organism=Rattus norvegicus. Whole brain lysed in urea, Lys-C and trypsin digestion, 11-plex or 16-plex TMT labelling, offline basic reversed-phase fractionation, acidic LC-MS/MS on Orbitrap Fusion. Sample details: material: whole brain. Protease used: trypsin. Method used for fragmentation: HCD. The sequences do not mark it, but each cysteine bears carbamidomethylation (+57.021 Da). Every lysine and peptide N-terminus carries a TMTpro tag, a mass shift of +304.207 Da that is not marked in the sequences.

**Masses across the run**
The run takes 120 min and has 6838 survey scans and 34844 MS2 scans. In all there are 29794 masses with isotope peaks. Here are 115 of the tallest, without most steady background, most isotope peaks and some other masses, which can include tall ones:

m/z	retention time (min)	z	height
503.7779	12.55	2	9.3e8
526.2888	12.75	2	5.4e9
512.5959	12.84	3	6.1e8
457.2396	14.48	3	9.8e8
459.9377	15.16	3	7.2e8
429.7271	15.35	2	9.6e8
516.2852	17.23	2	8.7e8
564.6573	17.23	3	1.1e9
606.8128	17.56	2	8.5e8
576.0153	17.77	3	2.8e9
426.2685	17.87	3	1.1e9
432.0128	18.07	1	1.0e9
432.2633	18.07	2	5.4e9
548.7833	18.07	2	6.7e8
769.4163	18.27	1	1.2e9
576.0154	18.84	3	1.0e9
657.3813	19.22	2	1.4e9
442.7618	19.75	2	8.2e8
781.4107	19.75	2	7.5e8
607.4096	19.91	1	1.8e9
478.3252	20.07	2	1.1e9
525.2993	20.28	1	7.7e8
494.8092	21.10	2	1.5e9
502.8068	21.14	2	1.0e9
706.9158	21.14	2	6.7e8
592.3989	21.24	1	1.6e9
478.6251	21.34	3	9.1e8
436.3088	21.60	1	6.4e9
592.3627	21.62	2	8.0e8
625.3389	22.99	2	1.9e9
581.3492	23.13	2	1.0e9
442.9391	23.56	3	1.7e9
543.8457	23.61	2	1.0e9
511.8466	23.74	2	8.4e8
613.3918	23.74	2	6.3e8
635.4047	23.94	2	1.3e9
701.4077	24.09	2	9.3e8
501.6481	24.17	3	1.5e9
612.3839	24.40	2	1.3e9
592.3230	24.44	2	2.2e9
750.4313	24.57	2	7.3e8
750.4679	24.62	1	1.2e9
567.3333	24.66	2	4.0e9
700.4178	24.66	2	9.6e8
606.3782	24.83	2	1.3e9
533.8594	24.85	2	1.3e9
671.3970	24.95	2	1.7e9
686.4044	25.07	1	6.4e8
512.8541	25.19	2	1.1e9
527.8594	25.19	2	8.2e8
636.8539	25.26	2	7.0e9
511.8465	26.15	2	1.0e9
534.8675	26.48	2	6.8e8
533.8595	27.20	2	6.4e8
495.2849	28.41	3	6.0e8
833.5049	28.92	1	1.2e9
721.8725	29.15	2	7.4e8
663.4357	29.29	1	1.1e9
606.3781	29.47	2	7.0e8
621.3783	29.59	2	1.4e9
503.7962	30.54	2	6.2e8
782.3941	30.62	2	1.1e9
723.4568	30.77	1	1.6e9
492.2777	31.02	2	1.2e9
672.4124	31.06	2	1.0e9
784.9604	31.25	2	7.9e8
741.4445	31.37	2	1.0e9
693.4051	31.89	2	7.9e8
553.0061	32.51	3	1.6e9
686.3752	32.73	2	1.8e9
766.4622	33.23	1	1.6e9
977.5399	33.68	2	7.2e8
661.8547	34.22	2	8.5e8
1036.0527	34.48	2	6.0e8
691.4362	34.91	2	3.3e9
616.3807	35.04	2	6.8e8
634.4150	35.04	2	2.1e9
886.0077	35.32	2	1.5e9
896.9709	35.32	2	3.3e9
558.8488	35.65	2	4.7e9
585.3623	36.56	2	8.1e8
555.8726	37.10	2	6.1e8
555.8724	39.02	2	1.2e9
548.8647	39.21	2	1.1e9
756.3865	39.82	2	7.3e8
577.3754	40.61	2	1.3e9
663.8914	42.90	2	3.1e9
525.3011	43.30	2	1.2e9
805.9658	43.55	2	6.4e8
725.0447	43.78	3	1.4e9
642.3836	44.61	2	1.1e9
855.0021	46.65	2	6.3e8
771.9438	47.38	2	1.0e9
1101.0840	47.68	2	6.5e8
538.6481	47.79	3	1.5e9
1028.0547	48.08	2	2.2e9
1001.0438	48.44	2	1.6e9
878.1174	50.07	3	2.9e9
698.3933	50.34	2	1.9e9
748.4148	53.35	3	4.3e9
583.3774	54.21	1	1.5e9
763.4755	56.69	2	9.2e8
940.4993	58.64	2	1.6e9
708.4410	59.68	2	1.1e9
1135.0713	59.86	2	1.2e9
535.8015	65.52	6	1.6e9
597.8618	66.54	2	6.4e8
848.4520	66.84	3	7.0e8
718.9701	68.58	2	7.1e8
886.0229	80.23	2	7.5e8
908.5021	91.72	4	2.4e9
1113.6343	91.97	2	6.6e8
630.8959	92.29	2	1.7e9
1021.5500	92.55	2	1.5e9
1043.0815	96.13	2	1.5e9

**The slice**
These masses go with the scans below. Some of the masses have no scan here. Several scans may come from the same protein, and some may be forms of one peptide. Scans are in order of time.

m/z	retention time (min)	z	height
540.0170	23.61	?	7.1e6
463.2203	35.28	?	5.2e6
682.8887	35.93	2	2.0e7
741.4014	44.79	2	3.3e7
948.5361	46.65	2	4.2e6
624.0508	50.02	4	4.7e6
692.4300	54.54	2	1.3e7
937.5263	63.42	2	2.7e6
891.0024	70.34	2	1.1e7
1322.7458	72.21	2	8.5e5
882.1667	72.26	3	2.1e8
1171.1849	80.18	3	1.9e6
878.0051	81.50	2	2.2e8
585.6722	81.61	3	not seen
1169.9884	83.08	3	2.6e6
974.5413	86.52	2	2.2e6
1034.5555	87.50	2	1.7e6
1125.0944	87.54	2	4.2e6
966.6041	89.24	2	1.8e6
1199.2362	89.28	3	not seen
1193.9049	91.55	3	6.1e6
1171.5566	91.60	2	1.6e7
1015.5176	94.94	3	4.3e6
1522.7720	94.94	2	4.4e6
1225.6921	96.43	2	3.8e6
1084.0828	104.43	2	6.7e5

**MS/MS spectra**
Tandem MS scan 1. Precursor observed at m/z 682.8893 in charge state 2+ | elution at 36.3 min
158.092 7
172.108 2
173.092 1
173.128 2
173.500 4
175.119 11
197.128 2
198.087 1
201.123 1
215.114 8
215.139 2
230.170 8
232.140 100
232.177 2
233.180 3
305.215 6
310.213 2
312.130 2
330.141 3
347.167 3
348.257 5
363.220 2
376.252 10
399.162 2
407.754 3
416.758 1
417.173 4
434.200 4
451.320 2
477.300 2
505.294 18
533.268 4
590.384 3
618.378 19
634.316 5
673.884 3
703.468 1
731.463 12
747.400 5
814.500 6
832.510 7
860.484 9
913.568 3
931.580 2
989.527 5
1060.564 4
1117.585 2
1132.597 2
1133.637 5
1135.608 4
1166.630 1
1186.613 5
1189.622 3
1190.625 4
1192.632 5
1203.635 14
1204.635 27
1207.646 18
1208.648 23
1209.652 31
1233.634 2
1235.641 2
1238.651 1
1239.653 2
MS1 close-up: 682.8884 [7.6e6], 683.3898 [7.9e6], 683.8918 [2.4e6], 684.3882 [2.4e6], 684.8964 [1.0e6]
Peaks accounted for: [(175.12, "y1 +R"), (232.14, "y2 +G"), (347.17, "y3 +D"), (434.20, "y4 +S"), (533.27, "y5 +V"), (634.32, "y6 +T"), (747.40, "y7 +I"), (860.48, "y8 +I"), (989.53, "y9 +E"), (376.25, "b1 +A"), (505.29, "b2 +E"), (618.38, "b3 +I"), (731.46, "b4 +I"), (832.51, "b5 +T"), (931.58, "b6 +V"), (1133.64, "b8 +SD"), (158.09, "y1-NH3"), (215.11, "y2-NH3"), (330.14, "y3-NH3"), (417.17, "y4-NH3"), (814.50, "b5-H2O"), (913.57, "b6-H2O"), (348.26, "a1"), (477.30, "a2"), (590.38, "a3"), (703.47, "a4"), (673.88, "precursor-H2O^2"), (173.13, "TV-CO internal"), (197.13, "IT-H2O internal"), (201.12, "TV internal"), (215.14, "IT internal"), (305.22, "intact tag")]
Best match: AEIITVSDGR [99%]

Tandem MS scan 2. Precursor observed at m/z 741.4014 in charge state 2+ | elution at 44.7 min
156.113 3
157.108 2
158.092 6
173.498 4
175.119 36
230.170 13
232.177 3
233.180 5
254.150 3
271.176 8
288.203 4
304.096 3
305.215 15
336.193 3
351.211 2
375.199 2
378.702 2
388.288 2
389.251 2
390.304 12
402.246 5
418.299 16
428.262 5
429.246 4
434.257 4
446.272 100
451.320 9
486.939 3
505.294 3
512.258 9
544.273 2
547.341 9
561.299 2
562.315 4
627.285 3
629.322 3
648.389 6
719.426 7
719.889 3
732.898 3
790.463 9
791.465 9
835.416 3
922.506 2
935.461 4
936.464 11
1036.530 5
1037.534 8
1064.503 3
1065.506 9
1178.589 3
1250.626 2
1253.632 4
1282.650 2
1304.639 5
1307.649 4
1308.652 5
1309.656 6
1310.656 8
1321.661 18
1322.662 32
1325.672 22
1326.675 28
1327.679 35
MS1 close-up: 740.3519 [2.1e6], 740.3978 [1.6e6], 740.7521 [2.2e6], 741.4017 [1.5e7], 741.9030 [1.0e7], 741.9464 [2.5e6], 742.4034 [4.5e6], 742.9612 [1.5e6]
Peaks accounted for: [(175.12, "y1 +R"), (288.20, "y2 +L"), (389.25, "y3 +T"), (446.27, "y4 +G"), (561.30, "y5 +D"), (935.46, "y9"), (1064.50, "y10 +E"), (418.30, "b1 +I"), (547.34, "b2 +E"), (648.39, "b3 +T"), (719.43, "b4 +A"), (790.46, "b5 +A"), (1036.53, "b7 +MD"), (157.11, "y1-H2O"), (158.09, "y1-NH3"), (271.18, "y2-NH3"), (428.26, "y4-H2O"), (429.25, "y4-NH3"), (544.27, "y5-NH3"), (390.30, "a1"), (304.10, "MDG internal"), (305.22, "intact tag")]
Best match: IETAAMDGTLR [99%]

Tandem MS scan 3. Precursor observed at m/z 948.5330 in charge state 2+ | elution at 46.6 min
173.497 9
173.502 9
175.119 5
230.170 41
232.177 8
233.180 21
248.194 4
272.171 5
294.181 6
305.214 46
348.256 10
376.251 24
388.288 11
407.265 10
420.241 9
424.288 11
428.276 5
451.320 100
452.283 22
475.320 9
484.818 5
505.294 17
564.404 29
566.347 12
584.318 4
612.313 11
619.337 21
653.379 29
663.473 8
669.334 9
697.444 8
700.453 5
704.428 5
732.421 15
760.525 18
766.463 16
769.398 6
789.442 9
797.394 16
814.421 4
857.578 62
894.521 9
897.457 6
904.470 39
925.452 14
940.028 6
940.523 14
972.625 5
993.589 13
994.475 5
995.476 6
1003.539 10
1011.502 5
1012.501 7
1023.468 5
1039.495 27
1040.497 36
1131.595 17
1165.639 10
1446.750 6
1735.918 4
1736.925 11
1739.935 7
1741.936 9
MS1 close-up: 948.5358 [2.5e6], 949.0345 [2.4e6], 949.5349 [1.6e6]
Peaks accounted for: [(451.32, "y1 +K"), (564.40, "y2 +I"), (663.47, "y3 +V"), (760.53, "y4 +P"), (857.58, "y5 +P"), (452.28, "b1 +F"), (612.31, "b2 +C"), (669.33, "b3 +G"), (797.39, "b4 +Q"), (925.45, "b5 +Q"), (1039.50, "b6 +N"), (424.29, "a1"), (584.32, "a2"), (769.40, "a4"), (897.46, "a5"), (1011.50, "a6"), (940.03, "precursor-NH3^2"), (294.18, "PPV internal"), (407.27, "PPVI internal"), (305.21, "intact tag")]
Best match: FCGQQNPPVIK [99%]

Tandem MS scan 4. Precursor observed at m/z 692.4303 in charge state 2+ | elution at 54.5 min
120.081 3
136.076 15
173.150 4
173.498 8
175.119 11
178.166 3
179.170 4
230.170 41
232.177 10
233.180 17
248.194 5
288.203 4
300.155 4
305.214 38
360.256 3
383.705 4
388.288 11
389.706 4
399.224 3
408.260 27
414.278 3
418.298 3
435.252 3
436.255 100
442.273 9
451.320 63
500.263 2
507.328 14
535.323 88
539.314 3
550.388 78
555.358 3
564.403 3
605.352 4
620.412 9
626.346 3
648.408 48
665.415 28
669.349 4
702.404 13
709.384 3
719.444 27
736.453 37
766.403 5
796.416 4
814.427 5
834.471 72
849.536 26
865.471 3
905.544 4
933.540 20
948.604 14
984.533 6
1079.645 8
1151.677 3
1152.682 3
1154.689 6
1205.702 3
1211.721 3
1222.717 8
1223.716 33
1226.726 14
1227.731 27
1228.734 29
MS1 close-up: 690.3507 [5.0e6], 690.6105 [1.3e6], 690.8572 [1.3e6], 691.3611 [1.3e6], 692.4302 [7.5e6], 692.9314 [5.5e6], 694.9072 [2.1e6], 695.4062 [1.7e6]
Peaks accounted for: [(451.32, "y1 +K"), (550.39, "y2 +V"), (665.42, "y3 +D"), (736.45, "y4 +A"), (849.54, "y5 +I"), (948.60, "y6 +V"), (436.26, "b1 +M"), (535.32, "b2 +V"), (648.41, "b3 +I"), (719.44, "b4 +A"), (834.47, "b5 +D"), (933.54, "b6 +V"), (408.26, "a1"), (507.33, "a2"), (620.41, "a3"), (905.54, "a6"), (300.16, "IAD internal"), (399.22, "VIAD internal"), (305.21, "intact tag")]
Best match: MVIADVK [99%]

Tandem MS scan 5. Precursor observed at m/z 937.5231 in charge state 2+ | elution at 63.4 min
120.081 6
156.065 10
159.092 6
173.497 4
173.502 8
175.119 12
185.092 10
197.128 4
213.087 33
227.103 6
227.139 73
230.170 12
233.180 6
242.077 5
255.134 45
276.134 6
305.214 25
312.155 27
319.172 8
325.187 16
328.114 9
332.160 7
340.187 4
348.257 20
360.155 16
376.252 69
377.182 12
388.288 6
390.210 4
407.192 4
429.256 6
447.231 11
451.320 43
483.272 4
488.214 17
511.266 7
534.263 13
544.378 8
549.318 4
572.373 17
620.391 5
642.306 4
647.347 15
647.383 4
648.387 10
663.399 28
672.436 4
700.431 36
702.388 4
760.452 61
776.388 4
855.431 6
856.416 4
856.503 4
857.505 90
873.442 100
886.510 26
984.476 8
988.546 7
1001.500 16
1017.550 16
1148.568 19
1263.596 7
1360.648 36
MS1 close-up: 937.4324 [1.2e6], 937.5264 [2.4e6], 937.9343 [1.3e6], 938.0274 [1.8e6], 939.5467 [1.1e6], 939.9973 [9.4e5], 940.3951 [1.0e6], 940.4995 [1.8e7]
Peaks accounted for: [(451.32, "y1 +K"), (663.40, "y3 +PD"), (760.45, "y4 +P"), (857.51, "y5 +P"), (429.26, "y5^2"), (988.55, "y6 +M"), (376.25, "b1 +A"), (572.37, "b3 +PV"), (700.43, "b4 +Q"), (886.51, "b5 +W"), (1017.55, "b6 +M"), (549.32, "y2-NH3"), (348.26, "a1"), (544.38, "a3"), (672.44, "a4"), (325.19, "PVQ internal"), (407.19, "PPPD internal"), (511.27, "PVQW internal"), (642.31, "PVQWM internal"), (159.09, "W immonium"), (305.21, "intact tag")]
Best match: APVQWMPPPDK [85%]; or something unlisted [15%]

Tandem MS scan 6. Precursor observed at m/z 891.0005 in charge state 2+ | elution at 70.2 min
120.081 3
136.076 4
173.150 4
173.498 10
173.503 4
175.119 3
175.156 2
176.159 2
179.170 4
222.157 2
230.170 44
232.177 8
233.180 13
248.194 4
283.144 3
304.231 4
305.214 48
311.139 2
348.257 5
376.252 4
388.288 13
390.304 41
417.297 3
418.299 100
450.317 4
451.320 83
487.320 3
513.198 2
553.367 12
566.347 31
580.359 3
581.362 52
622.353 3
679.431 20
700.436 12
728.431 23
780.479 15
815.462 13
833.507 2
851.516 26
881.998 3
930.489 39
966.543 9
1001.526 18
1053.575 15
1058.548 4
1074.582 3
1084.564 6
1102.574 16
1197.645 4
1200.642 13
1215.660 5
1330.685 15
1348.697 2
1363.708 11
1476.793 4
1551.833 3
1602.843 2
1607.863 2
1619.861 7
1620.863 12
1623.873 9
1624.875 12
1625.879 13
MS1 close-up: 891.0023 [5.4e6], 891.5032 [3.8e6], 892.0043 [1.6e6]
Peaks accounted for: [(451.32, "y1 +K"), (566.35, "y2 +D"), (679.43, "y3 +L"), (780.48, "y4 +T"), (851.52, "y5 +A"), (966.54, "y6 +D"), (1053.58, "y7 +S"), (1200.64, "y8 +F"), (1363.71, "y9 +Y"), (418.30, "b1 +L"), (581.36, "b2 +Y"), (728.43, "b3 +F"), (815.46, "b4 +S"), (930.49, "b5 +D"), (1001.53, "b6 +A"), (1102.57, "b7 +T"), (1215.66, "b8 +L"), (1330.69, "b9 +D"), (833.51, "y5-H2O"), (1084.56, "b7-H2O"), (1197.65, "b8-H2O"), (390.30, "a1"), (553.37, "a2"), (700.44, "a3"), (1074.58, "a7"), (882.00, "precursor-H2O^2"), (283.14, "YF-CO internal"), (311.14, "YF internal"), (513.20, "YFSD internal"), (120.08, "F immonium"), (136.08, "Y immonium"), (305.21, "intact tag")]
Best match: LYFSDATLDK [99%]

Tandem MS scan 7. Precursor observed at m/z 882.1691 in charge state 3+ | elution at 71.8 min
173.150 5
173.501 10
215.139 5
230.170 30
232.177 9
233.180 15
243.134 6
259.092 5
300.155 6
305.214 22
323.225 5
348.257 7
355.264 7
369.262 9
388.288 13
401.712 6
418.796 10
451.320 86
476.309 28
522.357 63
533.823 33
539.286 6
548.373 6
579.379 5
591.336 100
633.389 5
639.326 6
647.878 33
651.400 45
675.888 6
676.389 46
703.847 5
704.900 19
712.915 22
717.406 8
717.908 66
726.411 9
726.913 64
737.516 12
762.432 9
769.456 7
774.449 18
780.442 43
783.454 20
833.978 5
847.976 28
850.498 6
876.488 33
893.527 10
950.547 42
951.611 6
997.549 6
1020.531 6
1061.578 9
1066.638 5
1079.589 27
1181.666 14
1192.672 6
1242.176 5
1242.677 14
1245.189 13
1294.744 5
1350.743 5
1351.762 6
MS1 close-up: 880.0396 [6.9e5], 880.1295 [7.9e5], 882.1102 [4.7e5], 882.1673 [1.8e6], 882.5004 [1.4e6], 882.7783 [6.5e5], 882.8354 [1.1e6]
Peaks accounted for: [(451.32, "y1 +K"), (522.36, "y2 +A"), (651.40, "y3 +E"), (780.44, "y4 +E"), (893.53, "y5 +L"), (950.55, "y6 +G"), (1079.59, "y7 +E"), (1192.67, "y8 +I"), (1350.74, "y10 +GT"), (737.52, "b1 +K"), (369.26, "b1^2"), (418.80, "b2^2 +V"), (951.61, "b3 +D"), (476.31, "b3^2"), (1066.64, "b4 +D"), (533.82, "b4^2"), (1181.67, "b5 +D"), (591.34, "b5^2"), (1294.74, "b6 +L"), (647.88, "b6^2"), (1351.76, "b7 +G"), (676.39, "b7^2"), (726.91, "b8^2 +T"), (783.45, "b9^2 +I"), (847.98, "b10^2 +E"), (876.49, "b11^2 +G"), (997.55, "b13^2 +LE"), (633.39, "y3-H2O"), (762.43, "y4-H2O"), (1061.58, "y7-H2O"), (717.91, "b8-H2O^2"), (774.45, "b9-H2O^2"), (215.14, "TI internal"), (243.13, "IE internal"), (259.09, "EE internal"), (300.16, "IEG internal"), (305.21, "intact tag")]
Best match: KVDDDLGTIEGLEEAK [99%]

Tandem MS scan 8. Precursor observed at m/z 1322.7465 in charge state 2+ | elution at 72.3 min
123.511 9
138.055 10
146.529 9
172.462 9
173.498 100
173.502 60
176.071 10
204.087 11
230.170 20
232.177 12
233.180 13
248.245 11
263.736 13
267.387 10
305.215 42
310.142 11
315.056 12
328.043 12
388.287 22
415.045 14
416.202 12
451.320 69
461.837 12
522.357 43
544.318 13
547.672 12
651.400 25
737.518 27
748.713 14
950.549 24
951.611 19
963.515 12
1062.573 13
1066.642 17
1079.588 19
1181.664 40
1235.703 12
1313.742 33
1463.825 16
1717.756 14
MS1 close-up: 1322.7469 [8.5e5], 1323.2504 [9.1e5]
Same neutral mass as scan 7, at another charge and at about the same time. Recurring here: scan 7's b3, b4, b5, y1, y2, y3, y6 and y7.
Peaks accounted for: [(451.32, "y1 +K"), (522.36, "y2 +A"), (651.40, "y3 +E"), (950.55, "y6 +GLE"), (1079.59, "y7 +E"), (1463.83, "y11"), (737.52, "b1 +K"), (951.61, "b3 +VD"), (1066.64, "b4 +D"), (1181.66, "b5 +D"), (1062.57, "y7-NH3"), (1313.74, "precursor-H2O^2"), (305.22, "intact tag")]
Best match: KVDDDLGTIEGLEEAK [99%]

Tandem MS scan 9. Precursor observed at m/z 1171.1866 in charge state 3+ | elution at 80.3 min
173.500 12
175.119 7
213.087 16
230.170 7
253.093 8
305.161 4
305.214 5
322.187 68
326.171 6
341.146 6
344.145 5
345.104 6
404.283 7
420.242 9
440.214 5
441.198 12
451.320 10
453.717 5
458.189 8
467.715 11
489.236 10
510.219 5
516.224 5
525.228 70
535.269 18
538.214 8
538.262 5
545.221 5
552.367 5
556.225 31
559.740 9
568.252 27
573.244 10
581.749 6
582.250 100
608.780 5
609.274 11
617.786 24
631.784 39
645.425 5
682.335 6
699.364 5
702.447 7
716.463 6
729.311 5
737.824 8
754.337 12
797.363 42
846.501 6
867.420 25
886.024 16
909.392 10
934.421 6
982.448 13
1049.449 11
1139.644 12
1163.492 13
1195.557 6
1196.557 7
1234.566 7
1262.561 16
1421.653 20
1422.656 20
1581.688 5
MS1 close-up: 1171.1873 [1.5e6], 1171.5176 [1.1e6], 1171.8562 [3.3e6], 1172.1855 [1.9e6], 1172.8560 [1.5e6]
Peaks accounted for: [(175.12, "y1 +R"), (322.19, "y2 +F"), (538.26, "y4 +TD"), (754.34, "y6 +SE"), (867.42, "y7 +I"), (982.45, "y8 +D"), (1195.56, "y10 +NV"), (1421.65, "y12 +PE"), (1581.69, "y13 +C"), (420.24, "b1 +D"), (535.27, "b2 +D"), (682.34, "b3 +F"), (797.36, "b4 +D"), (934.42, "b5 +H"), (467.72, "b5^2"), (1049.45, "b6 +D"), (525.23, "b6^2"), (1163.49, "b7 +N"), (582.25, "b7^2"), (1262.56, "b8 +V"), (631.78, "b8^2"), (737.82, "b10^2 +PD"), (909.39, "b13^2 +IDD"), (305.16, "y2-NH3"), (516.22, "b6-H2O^2"), (573.24, "b7-H2O^2"), (729.31, "b10-NH3^2"), (1234.57, "a8"), (213.09, "PD internal"), (253.09, "DH internal"), (326.17, "PDI internal"), (341.15, "PEN internal"), (344.15, "DID internal"), (440.21, "PENV internal"), (441.20, "PDID internal"), (458.19, "ENVD internal"), (556.23, "PDIDD internal"), (305.21, "intact tag"), (1196.56, "y10 isotope"), (1422.66, "y12 isotope")]
Best match: DDFDHDNVPDIDDICPENVDISETDFR [99%]

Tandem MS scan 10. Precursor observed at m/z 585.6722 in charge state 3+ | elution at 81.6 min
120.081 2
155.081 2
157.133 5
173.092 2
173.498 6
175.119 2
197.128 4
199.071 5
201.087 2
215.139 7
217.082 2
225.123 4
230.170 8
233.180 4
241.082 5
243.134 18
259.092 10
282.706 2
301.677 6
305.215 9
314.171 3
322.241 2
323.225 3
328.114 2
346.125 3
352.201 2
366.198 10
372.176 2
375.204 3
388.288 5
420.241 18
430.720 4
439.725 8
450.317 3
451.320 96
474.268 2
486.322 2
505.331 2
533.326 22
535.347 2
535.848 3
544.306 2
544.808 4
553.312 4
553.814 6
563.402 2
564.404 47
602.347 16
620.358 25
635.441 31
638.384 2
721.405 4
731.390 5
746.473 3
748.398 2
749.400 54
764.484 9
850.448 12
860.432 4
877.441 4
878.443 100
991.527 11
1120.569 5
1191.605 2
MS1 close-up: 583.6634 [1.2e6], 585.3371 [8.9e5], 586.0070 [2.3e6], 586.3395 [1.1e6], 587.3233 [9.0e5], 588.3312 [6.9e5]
Peaks accounted for: [(451.32, "y1 +K"), (564.40, "y2 +L"), (282.71, "y2^2"), (635.44, "y3 +A"), (764.48, "y4 +E"), (420.24, "b1 +D"), (533.33, "b2 +L"), (620.36, "b3 +S"), (749.40, "b4 +E"), (878.44, "b5 +E"), (991.53, "b6 +L"), (1120.57, "b7 +E"), (1191.61, "b8 +A"), (746.47, "y4-H2O"), (602.35, "b3-H2O"), (731.39, "b4-H2O"), (860.43, "b5-H2O"), (505.33, "a2"), (721.41, "a4"), (850.45, "a5"), (173.09, "EA-CO internal"), (199.07, "SE-H2O internal"), (201.09, "EA internal"), (215.14, "EL-CO internal"), (217.08, "SE internal"), (225.12, "EL-H2O internal"), (241.08, "EE-H2O internal"), (243.13, "EL internal"), (259.09, "EE internal"), (314.17, "LEA internal"), (328.11, "SEE-H2O internal"), (346.13, "SEE internal"), (372.18, "EEL internal"), (305.22, "intact tag")]
Best match: DLSEELEALK [99%]

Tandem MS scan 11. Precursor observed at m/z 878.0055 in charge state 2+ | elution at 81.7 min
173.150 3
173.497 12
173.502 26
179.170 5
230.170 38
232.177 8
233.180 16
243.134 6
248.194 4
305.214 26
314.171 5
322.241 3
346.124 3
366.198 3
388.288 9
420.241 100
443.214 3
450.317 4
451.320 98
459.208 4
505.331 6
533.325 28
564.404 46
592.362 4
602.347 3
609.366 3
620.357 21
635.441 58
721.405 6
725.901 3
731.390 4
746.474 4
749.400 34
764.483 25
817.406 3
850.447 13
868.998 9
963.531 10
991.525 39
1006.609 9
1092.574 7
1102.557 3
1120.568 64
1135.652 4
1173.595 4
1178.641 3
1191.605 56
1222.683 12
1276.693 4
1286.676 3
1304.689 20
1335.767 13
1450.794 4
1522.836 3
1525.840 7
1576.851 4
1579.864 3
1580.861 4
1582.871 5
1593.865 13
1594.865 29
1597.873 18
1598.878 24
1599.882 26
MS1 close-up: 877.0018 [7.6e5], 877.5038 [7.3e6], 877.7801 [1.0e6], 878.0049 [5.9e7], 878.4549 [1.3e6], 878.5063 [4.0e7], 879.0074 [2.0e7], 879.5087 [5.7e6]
Same neutral mass as scan 10, at another charge and at about the same time. Recurring here: that scan's b4, b6, b7, b8, y1, y2, y3 and y4.
Peaks accounted for: [(451.32, "y1 +K"), (564.40, "y2 +L"), (635.44, "y3 +A"), (764.48, "y4 +E"), (1006.61, "y6 +EL"), (1135.65, "y7 +E"), (1222.68, "y8 +S"), (1335.77, "y9 +L"), (420.24, "b1 +D"), (533.33, "b2 +L"), (620.36, "b3 +S"), (749.40, "b4 +E"), (991.53, "b6 +EL"), (1120.57, "b7 +E"), (1191.61, "b8 +A"), (1304.69, "b9 +L"), (746.47, "y4-H2O"), (602.35, "b3-H2O"), (731.39, "b4-H2O"), (1102.56, "b7-H2O"), (1173.60, "b8-H2O"), (1286.68, "b9-H2O"), (505.33, "a2"), (592.36, "a3"), (721.41, "a4"), (963.53, "a6"), (1092.57, "a7"), (1276.69, "a9"), (869.00, "precursor-H2O^2"), (243.13, "EL internal"), (314.17, "LEA internal"), (346.12, "SEE internal"), (443.21, "ELEA internal"), (459.21, "LSEE internal"), (305.21, "intact tag")]
Best match: DLSEELEALK [99%]

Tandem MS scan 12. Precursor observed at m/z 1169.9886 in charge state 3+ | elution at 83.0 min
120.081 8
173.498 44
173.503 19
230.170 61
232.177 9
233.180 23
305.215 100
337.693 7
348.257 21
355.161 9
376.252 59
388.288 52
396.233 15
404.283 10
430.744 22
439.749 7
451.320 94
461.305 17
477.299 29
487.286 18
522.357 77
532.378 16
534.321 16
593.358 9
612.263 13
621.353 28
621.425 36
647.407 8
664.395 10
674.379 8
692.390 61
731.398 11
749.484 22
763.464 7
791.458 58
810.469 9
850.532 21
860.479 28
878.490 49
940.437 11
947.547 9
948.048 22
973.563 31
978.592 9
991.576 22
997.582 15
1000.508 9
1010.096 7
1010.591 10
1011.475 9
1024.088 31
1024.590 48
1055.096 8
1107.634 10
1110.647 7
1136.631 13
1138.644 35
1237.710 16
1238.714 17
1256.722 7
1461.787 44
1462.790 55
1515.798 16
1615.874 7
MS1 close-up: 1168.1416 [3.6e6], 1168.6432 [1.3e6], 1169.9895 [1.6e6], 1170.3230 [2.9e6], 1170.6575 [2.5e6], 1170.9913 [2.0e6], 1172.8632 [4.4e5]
Peaks accounted for: [(451.32, "y1 +K"), (522.36, "y2 +A"), (621.43, "y3 +V"), (749.48, "y4 +Q"), (850.53, "y5 +T"), (978.59, "y6 +Q"), (1107.63, "y7 +E"), (1461.79, "y11"), (731.40, "y11^2"), (947.55, "y12^2 +K"), (376.25, "b1 +A"), (477.30, "b2 +T"), (534.32, "b3 +G"), (621.35, "b4 +S"), (692.39, "b5 +A"), (791.46, "b6 +V"), (878.49, "b7 +S"), (991.58, "b8 +I"), (1138.64, "b9 +F"), (1237.71, "b10 +V"), (1515.80, "b12 +YD"), (1024.09, "b14^2 +VK"), (674.38, "b5-H2O"), (860.48, "b7-H2O"), (973.56, "b8-H2O"), (348.26, "a1"), (593.36, "a4"), (664.40, "a5"), (763.46, "a6"), (1110.65, "a9"), (355.16, "PGAE internal"), (532.38, "VK internal"), (612.26, "PGAEEQ internal"), (647.41, "DVK internal"), (810.47, "YDVK internal"), (120.08, "F immonium"), (305.22, "intact tag"), (1024.59, "b14^2 isotope"), (1238.71, "b10 isotope"), (1462.79, "y11 isotope")]
Best match: ATGSAVSIFVYDVKPGAEEQTQVAK [99%]

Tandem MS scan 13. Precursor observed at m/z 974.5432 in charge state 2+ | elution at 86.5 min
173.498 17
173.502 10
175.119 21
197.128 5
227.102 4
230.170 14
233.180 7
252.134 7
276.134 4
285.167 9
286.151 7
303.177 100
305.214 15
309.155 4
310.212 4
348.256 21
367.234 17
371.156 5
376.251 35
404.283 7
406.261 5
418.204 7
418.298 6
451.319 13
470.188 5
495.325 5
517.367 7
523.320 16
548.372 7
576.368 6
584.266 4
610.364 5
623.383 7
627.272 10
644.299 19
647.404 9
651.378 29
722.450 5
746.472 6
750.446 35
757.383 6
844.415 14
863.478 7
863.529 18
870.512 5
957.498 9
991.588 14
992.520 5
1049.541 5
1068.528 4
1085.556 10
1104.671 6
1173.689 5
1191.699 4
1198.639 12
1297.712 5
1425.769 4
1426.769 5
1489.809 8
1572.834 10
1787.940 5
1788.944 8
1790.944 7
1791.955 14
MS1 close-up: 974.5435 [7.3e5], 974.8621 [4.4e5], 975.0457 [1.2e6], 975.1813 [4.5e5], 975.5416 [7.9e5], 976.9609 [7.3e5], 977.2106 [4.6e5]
Peaks accounted for: [(175.12, "y1 +R"), (303.18, "y2 +Q"), (418.20, "y3 +D"), (644.30, "y5 +PE"), (757.38, "y6 +L"), (844.42, "y7 +S"), (957.50, "y8 +L"), (1085.56, "y9 +Q"), (1198.64, "y10 +I"), (1297.71, "y11 +V"), (1425.77, "y12 +Q"), (1572.83, "y13 +F"), (376.25, "b1 +A"), (523.32, "b2 +F"), (651.38, "b3 +Q"), (750.45, "b4 +V"), (863.53, "b5 +I"), (991.59, "b6 +Q"), (1104.67, "b7 +L"), (1191.70, "b8 +S"), (285.17, "y2-H2O"), (286.15, "y2-NH3"), (627.27, "y5-NH3"), (1068.53, "y9-NH3"), (1173.69, "b8-H2O"), (348.26, "a1"), (495.33, "a2"), (623.38, "a3"), (722.45, "a4"), (227.10, "PE internal"), (276.13, "FQ internal"), (470.19, "PEDQ internal"), (305.21, "intact tag"), (1426.77, "y12 isotope")]
Best match: AFQVIQLSLPEDQR [99%]

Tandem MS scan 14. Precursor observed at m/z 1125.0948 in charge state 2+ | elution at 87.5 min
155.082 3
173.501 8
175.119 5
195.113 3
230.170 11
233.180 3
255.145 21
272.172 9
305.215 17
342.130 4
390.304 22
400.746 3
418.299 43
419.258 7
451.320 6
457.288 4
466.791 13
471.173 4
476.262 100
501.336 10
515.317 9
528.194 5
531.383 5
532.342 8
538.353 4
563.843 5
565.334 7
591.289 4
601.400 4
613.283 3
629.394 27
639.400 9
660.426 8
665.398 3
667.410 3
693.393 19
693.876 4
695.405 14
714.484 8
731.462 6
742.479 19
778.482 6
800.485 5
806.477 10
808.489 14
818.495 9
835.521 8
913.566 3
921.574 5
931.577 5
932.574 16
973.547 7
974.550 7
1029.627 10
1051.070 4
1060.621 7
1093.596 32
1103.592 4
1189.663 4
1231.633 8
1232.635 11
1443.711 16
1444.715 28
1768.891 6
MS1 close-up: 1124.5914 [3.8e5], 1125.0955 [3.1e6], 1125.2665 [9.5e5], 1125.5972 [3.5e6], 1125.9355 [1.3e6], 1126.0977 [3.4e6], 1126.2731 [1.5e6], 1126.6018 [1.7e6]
Peaks accounted for: [(175.12, "y1 +R"), (272.17, "y2 +P"), (476.26, "y4 +GF"), (591.29, "y5 +D"), (973.55, "y9"), (1231.63, "y11 +EE"), (1443.71, "y13 +PD"), (418.30, "b1 +L"), (565.33, "b2 +M(ox)"), (693.39, "b3 +Q"), (806.48, "b4 +I"), (255.15, "y2-NH3"), (501.34, "b2-CH4SO"), (629.39, "b3-CH4SO"), (742.48, "b4-CH4SO"), (390.30, "a1"), (665.40, "a3"), (778.48, "a4"), (342.13, "PDE internal"), (471.17, "PDEE internal"), (528.19, "PDEEG internal"), (305.22, "intact tag"), (974.55, "y9 isotope"), (1232.64, "y11 isotope")]
Best match: LM(ox)QIPDEEGIVIDGFPR [99%]

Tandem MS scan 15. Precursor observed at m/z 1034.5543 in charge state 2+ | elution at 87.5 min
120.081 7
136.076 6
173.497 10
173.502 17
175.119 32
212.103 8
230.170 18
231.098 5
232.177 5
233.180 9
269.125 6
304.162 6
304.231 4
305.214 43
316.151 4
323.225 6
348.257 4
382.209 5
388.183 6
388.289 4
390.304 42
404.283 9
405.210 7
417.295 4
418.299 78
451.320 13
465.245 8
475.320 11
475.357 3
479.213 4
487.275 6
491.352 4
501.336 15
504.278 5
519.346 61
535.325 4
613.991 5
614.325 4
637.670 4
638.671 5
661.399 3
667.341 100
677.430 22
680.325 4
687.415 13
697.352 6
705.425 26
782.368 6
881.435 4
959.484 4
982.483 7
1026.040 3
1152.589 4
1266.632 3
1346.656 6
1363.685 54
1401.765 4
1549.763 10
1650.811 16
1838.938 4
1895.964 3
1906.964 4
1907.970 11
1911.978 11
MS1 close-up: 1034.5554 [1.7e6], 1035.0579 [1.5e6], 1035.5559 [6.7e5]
Peaks accounted for: [(175.12, "y1 +R"), (304.16, "y2 +E"), (405.21, "y3 +T"), (504.28, "y4 +V"), (667.34, "y5 +Y"), (782.37, "y6 +D"), (881.44, "y7 +V"), (982.48, "y8 +T"), (1152.59, "y10 +GL"), (1266.63, "y11 +N"), (1363.69, "y12 +P"), (1549.76, "y13 +W"), (1650.81, "y14 +T"), (418.30, "b1 +I"), (519.35, "b2 +T"), (705.43, "b3 +W"), (1401.77, "b10"), (388.18, "y3-NH3"), (1346.66, "y12-NH3"), (501.34, "b2-H2O"), (687.42, "b3-H2O"), (390.30, "a1"), (491.35, "a2"), (677.43, "a3"), (1026.04, "precursor-NH3^2"), (212.10, "PN internal"), (231.10, "TE internal"), (269.13, "PNG internal"), (316.15, "TVD internal"), (382.21, "PNGL internal"), (479.21, "TVDY internal"), (136.08, "Y immonium"), (305.21, "intact tag")]
Best match: ITWPNGLTVDYVTER [99%]

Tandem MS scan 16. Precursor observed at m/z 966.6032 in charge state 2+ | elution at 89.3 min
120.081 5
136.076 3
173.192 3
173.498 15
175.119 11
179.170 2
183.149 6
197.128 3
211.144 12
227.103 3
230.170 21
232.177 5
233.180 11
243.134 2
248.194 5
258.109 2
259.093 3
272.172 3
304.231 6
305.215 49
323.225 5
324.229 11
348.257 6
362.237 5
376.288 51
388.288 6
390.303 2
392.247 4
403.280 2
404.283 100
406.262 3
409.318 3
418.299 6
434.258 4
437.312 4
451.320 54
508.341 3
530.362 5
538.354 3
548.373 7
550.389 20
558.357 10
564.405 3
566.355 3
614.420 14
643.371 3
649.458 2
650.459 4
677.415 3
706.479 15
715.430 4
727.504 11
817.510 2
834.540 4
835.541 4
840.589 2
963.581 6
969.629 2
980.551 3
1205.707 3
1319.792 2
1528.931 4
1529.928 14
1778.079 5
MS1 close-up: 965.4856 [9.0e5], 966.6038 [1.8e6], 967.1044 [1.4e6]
Peaks accounted for: [(451.32, "y1 +K"), (550.39, "y2 +V"), (649.46, "y3 +V"), (706.48, "y4 +G"), (834.54, "y5 +Q"), (963.58, "y6 +E"), (1205.71, "y8 +LE"), (1528.93, "y11 +PLL"), (404.28, "b1 +V"), (614.42, "b3 +PL"), (727.50, "b4 +L"), (840.59, "b5 +L"), (969.63, "b6 +E"), (817.51, "y5-NH3"), (376.29, "a1"), (183.15, "PL-CO internal"), (211.14, "PL internal"), (243.13, "LE internal"), (258.11, "EQ internal"), (259.09, "EE internal"), (324.23, "PLL internal"), (437.31, "PLLL internal"), (566.36, "PLLLE internal"), (305.22, "intact tag"), (835.54, "y5 isotope")]
Best match: VPLLLEEQGVVK [99%]

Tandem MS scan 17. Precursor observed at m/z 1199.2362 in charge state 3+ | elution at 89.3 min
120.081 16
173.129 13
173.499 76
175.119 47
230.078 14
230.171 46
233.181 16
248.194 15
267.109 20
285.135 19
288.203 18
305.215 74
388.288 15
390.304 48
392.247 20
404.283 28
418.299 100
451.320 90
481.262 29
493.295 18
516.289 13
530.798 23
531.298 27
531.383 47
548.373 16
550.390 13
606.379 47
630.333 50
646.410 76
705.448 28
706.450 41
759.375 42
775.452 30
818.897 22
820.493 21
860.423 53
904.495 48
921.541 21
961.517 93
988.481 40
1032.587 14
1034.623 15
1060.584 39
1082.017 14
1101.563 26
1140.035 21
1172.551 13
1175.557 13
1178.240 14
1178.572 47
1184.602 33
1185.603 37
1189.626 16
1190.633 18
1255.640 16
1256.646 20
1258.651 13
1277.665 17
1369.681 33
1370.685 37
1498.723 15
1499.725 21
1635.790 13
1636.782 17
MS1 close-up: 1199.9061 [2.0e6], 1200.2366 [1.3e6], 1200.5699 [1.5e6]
Peaks accounted for: [(175.12, "y1 +R"), (288.20, "y2 +L"), (516.29, "y4 +NN"), (630.33, "y5 +N"), (759.38, "y6 +E"), (860.42, "y7 +T"), (988.48, "y8 +Q"), (1101.56, "y9 +L"), (418.30, "b1 +I"), (531.38, "b2 +I"), (646.41, "b3 +D"), (775.45, "b4 +E"), (904.50, "b5 +E"), (961.52, "b6 +G"), (1060.58, "b7 +V"), (1189.63, "b8 +E"), (1082.02, "b16^2"), (1184.60, "y10-CH4SO"), (1255.64, "y11-CH4SO"), (1369.68, "y12-CH4SO"), (1498.72, "y13-CH4SO"), (1635.79, "y14-CH4SO"), (1258.65, "b9-H2O"), (390.30, "a1"), (1032.59, "a7"), (230.08, "ND internal"), (267.11, "HE internal"), (285.14, "FH internal"), (120.08, "F immonium"), (305.22, "intact tag"), (1185.60, "y10-CH4SO isotope"), (1190.63, "b8 isotope"), (1256.65, "y11-CH4SO isotope"), (1370.69, "y12-CH4SO isotope"), (1499.73, "y13-CH4SO isotope"), (1636.78, "y14-CH4SO isotope")]
Best match: IIDEEGVESINDMFHENAM(ox)LQTENNNLR [80%]; or IIDEEGVESINDM(ox)FHENAMLQTENNNLR [15%]
Too few site-determining ions to place the modification firmly.

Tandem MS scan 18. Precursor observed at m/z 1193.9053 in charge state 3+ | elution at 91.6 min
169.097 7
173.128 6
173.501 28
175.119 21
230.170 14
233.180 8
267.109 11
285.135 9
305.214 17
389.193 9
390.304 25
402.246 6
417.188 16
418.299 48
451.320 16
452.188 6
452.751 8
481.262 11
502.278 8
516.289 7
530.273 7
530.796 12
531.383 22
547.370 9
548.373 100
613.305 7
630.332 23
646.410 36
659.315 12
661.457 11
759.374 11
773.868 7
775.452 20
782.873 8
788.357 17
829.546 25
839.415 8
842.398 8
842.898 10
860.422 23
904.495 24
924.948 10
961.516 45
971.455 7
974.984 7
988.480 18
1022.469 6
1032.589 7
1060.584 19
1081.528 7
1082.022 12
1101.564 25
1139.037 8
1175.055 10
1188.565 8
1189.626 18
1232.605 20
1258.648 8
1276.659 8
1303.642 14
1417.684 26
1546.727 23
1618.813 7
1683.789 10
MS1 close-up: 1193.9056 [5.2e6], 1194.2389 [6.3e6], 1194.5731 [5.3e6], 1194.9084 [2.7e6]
Peaks accounted for: [(175.12, "y1 +R"), (402.25, "y3 +NL"), (516.29, "y4 +N"), (630.33, "y5 +N"), (759.37, "y6 +E"), (860.42, "y7 +T"), (988.48, "y8 +Q"), (1101.56, "y9 +L"), (1232.61, "y10 +M"), (1303.64, "y11 +A"), (1417.68, "y12 +N"), (1546.73, "y13 +E"), (773.87, "y13^2"), (1683.79, "y14 +H"), (842.40, "y14^2"), (418.30, "b1 +I"), (531.38, "b2 +I"), (646.41, "b3 +D"), (775.45, "b4 +E"), (904.50, "b5 +E"), (961.52, "b6 +G"), (1060.58, "b7 +V"), (1189.63, "b8 +E"), (1276.66, "b9 +S"), (1618.81, "b12 +IND"), (1082.02, "b16^2"), (1139.04, "b17^2 +N"), (613.31, "y5-NH3"), (971.46, "y8-NH3"), (1258.65, "b9-H2O"), (390.30, "a1"), (1032.59, "a7"), (267.11, "HE internal"), (285.14, "FH internal"), (452.19, "HENA internal"), (305.21, "intact tag"), (842.90, "y14^2 isotope")]
Best match: IIDEEGVESINDMFHENAMLQTENNNLR [99%]

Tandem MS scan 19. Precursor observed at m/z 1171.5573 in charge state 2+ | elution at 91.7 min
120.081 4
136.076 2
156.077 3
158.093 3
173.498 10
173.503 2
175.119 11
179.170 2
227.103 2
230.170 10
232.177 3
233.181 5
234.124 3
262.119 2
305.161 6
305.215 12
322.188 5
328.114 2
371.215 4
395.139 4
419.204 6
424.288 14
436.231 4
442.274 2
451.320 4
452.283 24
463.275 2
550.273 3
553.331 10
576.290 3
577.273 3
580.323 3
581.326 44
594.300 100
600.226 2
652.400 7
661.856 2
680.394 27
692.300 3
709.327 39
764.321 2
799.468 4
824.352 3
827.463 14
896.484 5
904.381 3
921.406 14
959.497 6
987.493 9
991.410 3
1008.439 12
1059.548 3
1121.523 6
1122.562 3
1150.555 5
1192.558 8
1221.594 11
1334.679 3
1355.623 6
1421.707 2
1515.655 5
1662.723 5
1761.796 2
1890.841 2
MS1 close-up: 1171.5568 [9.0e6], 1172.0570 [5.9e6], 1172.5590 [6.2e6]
Peaks accounted for: [(175.12, "y1 +R"), (322.19, "y2 +F"), (436.23, "y3 +N"), (594.30, "y5 +GT"), (709.33, "y6 +D"), (824.35, "y7 +D"), (921.41, "y8 +P"), (1008.44, "y9 +S"), (1121.52, "y10 +L"), (1192.56, "y11 +A"), (1355.62, "y12 +Y"), (1515.66, "y13 +C"), (1662.72, "y14 +F"), (1761.80, "y15 +V"), (1890.84, "y16 +E"), (452.28, "b1 +F"), (581.33, "b2 +E"), (680.39, "b3 +V"), (827.46, "b4 +F"), (987.49, "b5 +C"), (1150.56, "b6 +Y"), (1221.59, "b7 +A"), (1334.68, "b8 +L"), (1421.71, "b9 +S"), (158.09, "y1-NH3"), (305.16, "y2-NH3"), (419.20, "y3-NH3"), (576.29, "y5-H2O"), (577.27, "y5-NH3"), (692.30, "y6-NH3"), (904.38, "y8-NH3"), (991.41, "y9-NH3"), (424.29, "a1"), (553.33, "a2"), (652.40, "a3"), (799.47, "a4"), (959.50, "a5"), (1122.56, "a6"), (234.12, "NF-CO internal"), (262.12, "NF internal"), (328.11, "PDD internal"), (395.14, "CYA internal"), (600.23, "PDDGTN internal"), (120.08, "F immonium"), (136.08, "Y immonium"), (305.22, "intact tag")]
Best match: FEVFCYALSPDDGTNFR [99%]

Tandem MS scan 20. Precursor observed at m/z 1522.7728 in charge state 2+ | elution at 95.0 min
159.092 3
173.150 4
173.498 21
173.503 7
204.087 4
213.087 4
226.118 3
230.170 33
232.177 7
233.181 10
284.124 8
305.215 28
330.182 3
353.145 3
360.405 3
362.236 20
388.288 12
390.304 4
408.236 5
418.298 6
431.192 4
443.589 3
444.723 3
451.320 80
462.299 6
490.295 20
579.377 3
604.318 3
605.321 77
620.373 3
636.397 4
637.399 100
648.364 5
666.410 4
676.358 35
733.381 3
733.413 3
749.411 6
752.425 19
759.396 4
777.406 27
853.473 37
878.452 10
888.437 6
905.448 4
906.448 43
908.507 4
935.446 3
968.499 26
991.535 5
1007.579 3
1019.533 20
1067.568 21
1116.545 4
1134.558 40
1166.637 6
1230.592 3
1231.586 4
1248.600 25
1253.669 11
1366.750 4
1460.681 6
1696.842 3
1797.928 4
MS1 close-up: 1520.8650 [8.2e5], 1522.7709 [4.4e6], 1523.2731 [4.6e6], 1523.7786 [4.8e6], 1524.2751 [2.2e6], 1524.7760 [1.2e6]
Peaks accounted for: [(451.32, "y1 +K"), (637.40, "y2 +W"), (752.43, "y3 +D"), (853.47, "y4 +T"), (968.50, "y5 +D"), (1067.57, "y6 +V"), (1166.64, "y7 +V"), (1253.67, "y8 +S"), (1366.75, "y9 +L"), (362.24, "b1 +G"), (490.30, "b2 +Q"), (605.32, "b3 +D"), (676.36, "b4 +A"), (777.41, "b5 +T"), (906.45, "b6 +E"), (1019.53, "b7 +L"), (1134.56, "b8 +D"), (1248.60, "b9 +N"), (1460.68, "b11 +PD"), (620.37, "y2-NH3"), (759.40, "b5-H2O"), (888.44, "b6-H2O"), (1116.55, "b8-H2O"), (1230.59, "b9-H2O"), (1231.59, "b9-NH3"), (462.30, "a2"), (648.36, "a4"), (749.41, "a5"), (878.45, "a6"), (991.54, "a7"), (213.09, "PD internal"), (284.12, "PDA internal"), (431.19, "PDAF internal"), (159.09, "W immonium"), (305.22, "intact tag")]
Best match: GQDATELDNPDAFLSVVDTDWK [99%]

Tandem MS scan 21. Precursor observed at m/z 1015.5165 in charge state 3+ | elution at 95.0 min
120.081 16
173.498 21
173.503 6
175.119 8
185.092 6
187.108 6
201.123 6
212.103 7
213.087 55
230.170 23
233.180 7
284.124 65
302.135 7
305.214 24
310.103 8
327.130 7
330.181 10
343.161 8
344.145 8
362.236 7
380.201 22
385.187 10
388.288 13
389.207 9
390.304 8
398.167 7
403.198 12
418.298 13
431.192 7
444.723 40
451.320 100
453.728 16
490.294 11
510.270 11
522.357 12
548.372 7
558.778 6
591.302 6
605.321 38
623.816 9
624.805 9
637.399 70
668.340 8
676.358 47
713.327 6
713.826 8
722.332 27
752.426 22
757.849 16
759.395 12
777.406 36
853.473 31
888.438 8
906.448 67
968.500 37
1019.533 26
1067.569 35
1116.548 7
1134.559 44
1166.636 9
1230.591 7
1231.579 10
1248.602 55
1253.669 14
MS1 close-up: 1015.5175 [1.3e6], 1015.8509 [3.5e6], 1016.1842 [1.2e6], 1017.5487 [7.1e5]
The same neutral mass as scan 20, in a different charge state and at about the same time. Recurring here: scan 20's y1, y2, y3, y4, y5, y6, y7 and y8.
Peaks accounted for: [(451.32, "y1 +K"), (637.40, "y2 +W"), (752.43, "y3 +D"), (853.47, "y4 +T"), (968.50, "y5 +D"), (1067.57, "y6 +V"), (1166.64, "y7 +V"), (1253.67, "y8 +S"), (362.24, "b1 +G"), (490.29, "b2 +Q"), (605.32, "b3 +D"), (676.36, "b4 +A"), (777.41, "b5 +T"), (906.45, "b6 +E"), (1019.53, "b7 +L"), (1134.56, "b8 +D"), (1248.60, "b9 +N"), (759.40, "b5-H2O"), (888.44, "b6-H2O"), (1116.55, "b8-H2O"), (1230.59, "b9-H2O"), (1231.58, "b9-NH3"), (185.09, "PD-CO internal"), (187.11, "SV internal"), (201.12, "LS internal"), (212.10, "NP internal"), (213.09, "PD internal"), (284.12, "PDA internal"), (302.14, "ATE internal"), (327.13, "DNP internal"), (343.16, "LDN internal"), (398.17, "NPDA internal"), (431.19, "PDAF internal"), (120.08, "F immonium"), (305.21, "intact tag")]
Best match: GQDATELDNPDAFLSVVDTDWK [99%]

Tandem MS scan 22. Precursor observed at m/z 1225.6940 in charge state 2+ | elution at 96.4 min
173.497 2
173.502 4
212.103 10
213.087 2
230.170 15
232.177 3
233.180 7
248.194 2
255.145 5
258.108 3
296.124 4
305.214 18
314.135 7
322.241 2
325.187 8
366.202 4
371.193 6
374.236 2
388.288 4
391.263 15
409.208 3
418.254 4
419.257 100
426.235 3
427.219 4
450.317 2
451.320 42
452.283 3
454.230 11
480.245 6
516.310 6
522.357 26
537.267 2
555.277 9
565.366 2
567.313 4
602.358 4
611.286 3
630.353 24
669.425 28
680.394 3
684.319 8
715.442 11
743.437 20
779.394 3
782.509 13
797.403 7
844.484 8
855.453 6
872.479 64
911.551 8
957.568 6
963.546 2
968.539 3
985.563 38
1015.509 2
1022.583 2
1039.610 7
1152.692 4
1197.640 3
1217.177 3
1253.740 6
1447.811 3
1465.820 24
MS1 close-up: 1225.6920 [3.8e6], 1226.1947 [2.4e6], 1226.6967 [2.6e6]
Peaks accounted for: [(451.32, "y1 +K"), (522.36, "y2 +A"), (669.43, "y3 +F"), (782.51, "y4 +L"), (911.55, "y5 +E"), (1039.61, "y6 +Q"), (1152.69, "y7 +L"), (1253.74, "y8 +T"), (1465.82, "y10 +PD"), (419.26, "b1 +N"), (516.31, "b2 +P"), (630.35, "b3 +N"), (743.44, "b4 +L"), (872.48, "b5 +E"), (985.56, "b6 +I"), (1197.64, "b8 +PD"), (1022.58, "y6-NH3"), (1447.81, "y10-H2O"), (855.45, "b5-NH3"), (968.54, "b6-NH3"), (391.26, "a1"), (602.36, "a3"), (715.44, "a4"), (844.48, "a5"), (957.57, "a6"), (1217.18, "precursor-NH3^2"), (212.10, "PN internal"), (213.09, "PD internal"), (258.11, "QE internal"), (296.12, "PDT-H2O internal"), (314.14, "PDT internal"), (325.19, "PNL internal"), (371.19, "LQE internal"), (427.22, "IPDT internal"), (454.23, "PNLE internal"), (555.28, "PDTLQ internal"), (567.31, "PNLEI internal"), (684.32, "PDTLQE internal"), (305.21, "intact tag")]
Best match: NPNLEIPDTLQELFAK [99%]

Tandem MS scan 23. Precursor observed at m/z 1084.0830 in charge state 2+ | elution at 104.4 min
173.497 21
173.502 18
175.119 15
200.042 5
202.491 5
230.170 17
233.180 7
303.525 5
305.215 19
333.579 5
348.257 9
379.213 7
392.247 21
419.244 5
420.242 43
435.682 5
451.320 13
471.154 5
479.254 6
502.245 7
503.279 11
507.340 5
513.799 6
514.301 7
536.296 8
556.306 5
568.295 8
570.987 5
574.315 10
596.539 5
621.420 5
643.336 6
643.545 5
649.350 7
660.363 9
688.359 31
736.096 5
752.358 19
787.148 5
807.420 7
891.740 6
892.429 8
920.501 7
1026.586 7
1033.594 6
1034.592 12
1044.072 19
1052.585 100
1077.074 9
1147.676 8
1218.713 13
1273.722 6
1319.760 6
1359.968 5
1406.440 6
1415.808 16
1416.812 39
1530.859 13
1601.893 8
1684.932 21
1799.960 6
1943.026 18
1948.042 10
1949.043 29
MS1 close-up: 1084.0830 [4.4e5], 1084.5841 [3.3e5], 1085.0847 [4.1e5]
Peaks accounted for: [(175.12, "y1 +R"), (419.24, "y3 +ML"), (649.35, "y5 +VM"), (807.42, "y7 +SA"), (920.50, "y8 +L"), (1033.59, "y9 +L"), (1415.81, "y13"), (420.24, "b1 +D"), (752.36, "b4 +M(ox)AN"), (503.28, "b2-CH4SO"), (574.32, "b3-CH4SO"), (688.36, "b4-CH4SO"), (1684.93, "b14-CH4SO"), (392.25, "a1"), (305.22, "intact tag")]
Best match: DM(ox)ANPTALLLSAVMMLR [99%]

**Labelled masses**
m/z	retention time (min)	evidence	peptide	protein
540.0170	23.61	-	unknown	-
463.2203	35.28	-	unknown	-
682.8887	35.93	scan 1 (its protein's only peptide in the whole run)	AEIITVSDGR	Vps25 (rests on one peptide)
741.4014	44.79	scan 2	IETAAMDGTLR	Lrp1
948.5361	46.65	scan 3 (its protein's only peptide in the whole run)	FCGQQNPPVIK	Neto1 (rests on one peptide)
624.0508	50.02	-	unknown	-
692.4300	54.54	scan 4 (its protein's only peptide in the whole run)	MVIADVK	A1i3 (or a close relative) (rests on one peptide)
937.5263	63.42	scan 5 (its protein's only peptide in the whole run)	APVQWMPPPDK	Kctd8 (rests on one peptide)
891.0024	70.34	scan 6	LYFSDATLDK	Lrp1
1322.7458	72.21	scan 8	KVDDDLGTIEGLEEAK	Myh10
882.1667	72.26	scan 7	KVDDDLGTIEGLEEAK	Myh10
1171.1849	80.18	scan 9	DDFDHDNVPDIDDICPENVDISETDFR	Thbs1
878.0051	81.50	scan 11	DLSEELEALK	Myh10
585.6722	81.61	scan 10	DLSEELEALK	Myh10
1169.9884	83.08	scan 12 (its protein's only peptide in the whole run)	ATGSAVSIFVYDVKPGAEEQTQVAK	Scyl1 (rests on one peptide)
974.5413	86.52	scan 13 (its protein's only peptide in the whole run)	AFQVIQLSLPEDQR	Fstl5 (rests on one peptide)
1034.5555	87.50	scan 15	ITWPNGLTVDYVTER	Lrp1
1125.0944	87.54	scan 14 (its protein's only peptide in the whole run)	LM(ox)QIPDEEGIVIDGFPR	Ak5 (rests on one peptide)
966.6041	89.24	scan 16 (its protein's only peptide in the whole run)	VPLLLEEQGVVK	Ctps2 (rests on one peptide)
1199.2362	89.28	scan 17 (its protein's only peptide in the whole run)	IIDEEGVESINDMFHENAM(ox)LQTENNNLR (site uncertain)	Kif21a (rests on one peptide)
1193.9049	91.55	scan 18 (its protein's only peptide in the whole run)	IIDEEGVESINDMFHENAMLQTENNNLR	Kif21a (rests on one peptide)
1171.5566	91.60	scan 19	FEVFCYALSPDDGTNFR	Ogt
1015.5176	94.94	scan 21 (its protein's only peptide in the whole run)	GQDATELDNPDAFLSVVDTDWK	Ndrg4 (or a close relative) (rests on one peptide)
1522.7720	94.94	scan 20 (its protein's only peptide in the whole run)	GQDATELDNPDAFLSVVDTDWK	Ndrg4 (or a close relative) (rests on one peptide)
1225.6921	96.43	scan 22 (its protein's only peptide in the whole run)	NPNLEIPDTLQELFAK	Gtf3c1 (rests on one peptide)
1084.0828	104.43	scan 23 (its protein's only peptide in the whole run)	DM(ox)ANPTALLLSAVMMLR	Idh3a (rests on one peptide)

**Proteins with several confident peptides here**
- Scans 2, 6 and 15: 3 peptides of Prolow-density lipoprotein receptor-related protein 1 (Lrp1, G3V928). These scans cover residues 2392-2401, 3189-3203 and 4027-4037 of its 4545 residues.
- Scans 7, 8, 10 and 11: 2 peptides of Myosin-10 (Myh10, Q9JLT0). These scans cover residues 1143-1152 and 1379-1394 of its 1976 residues.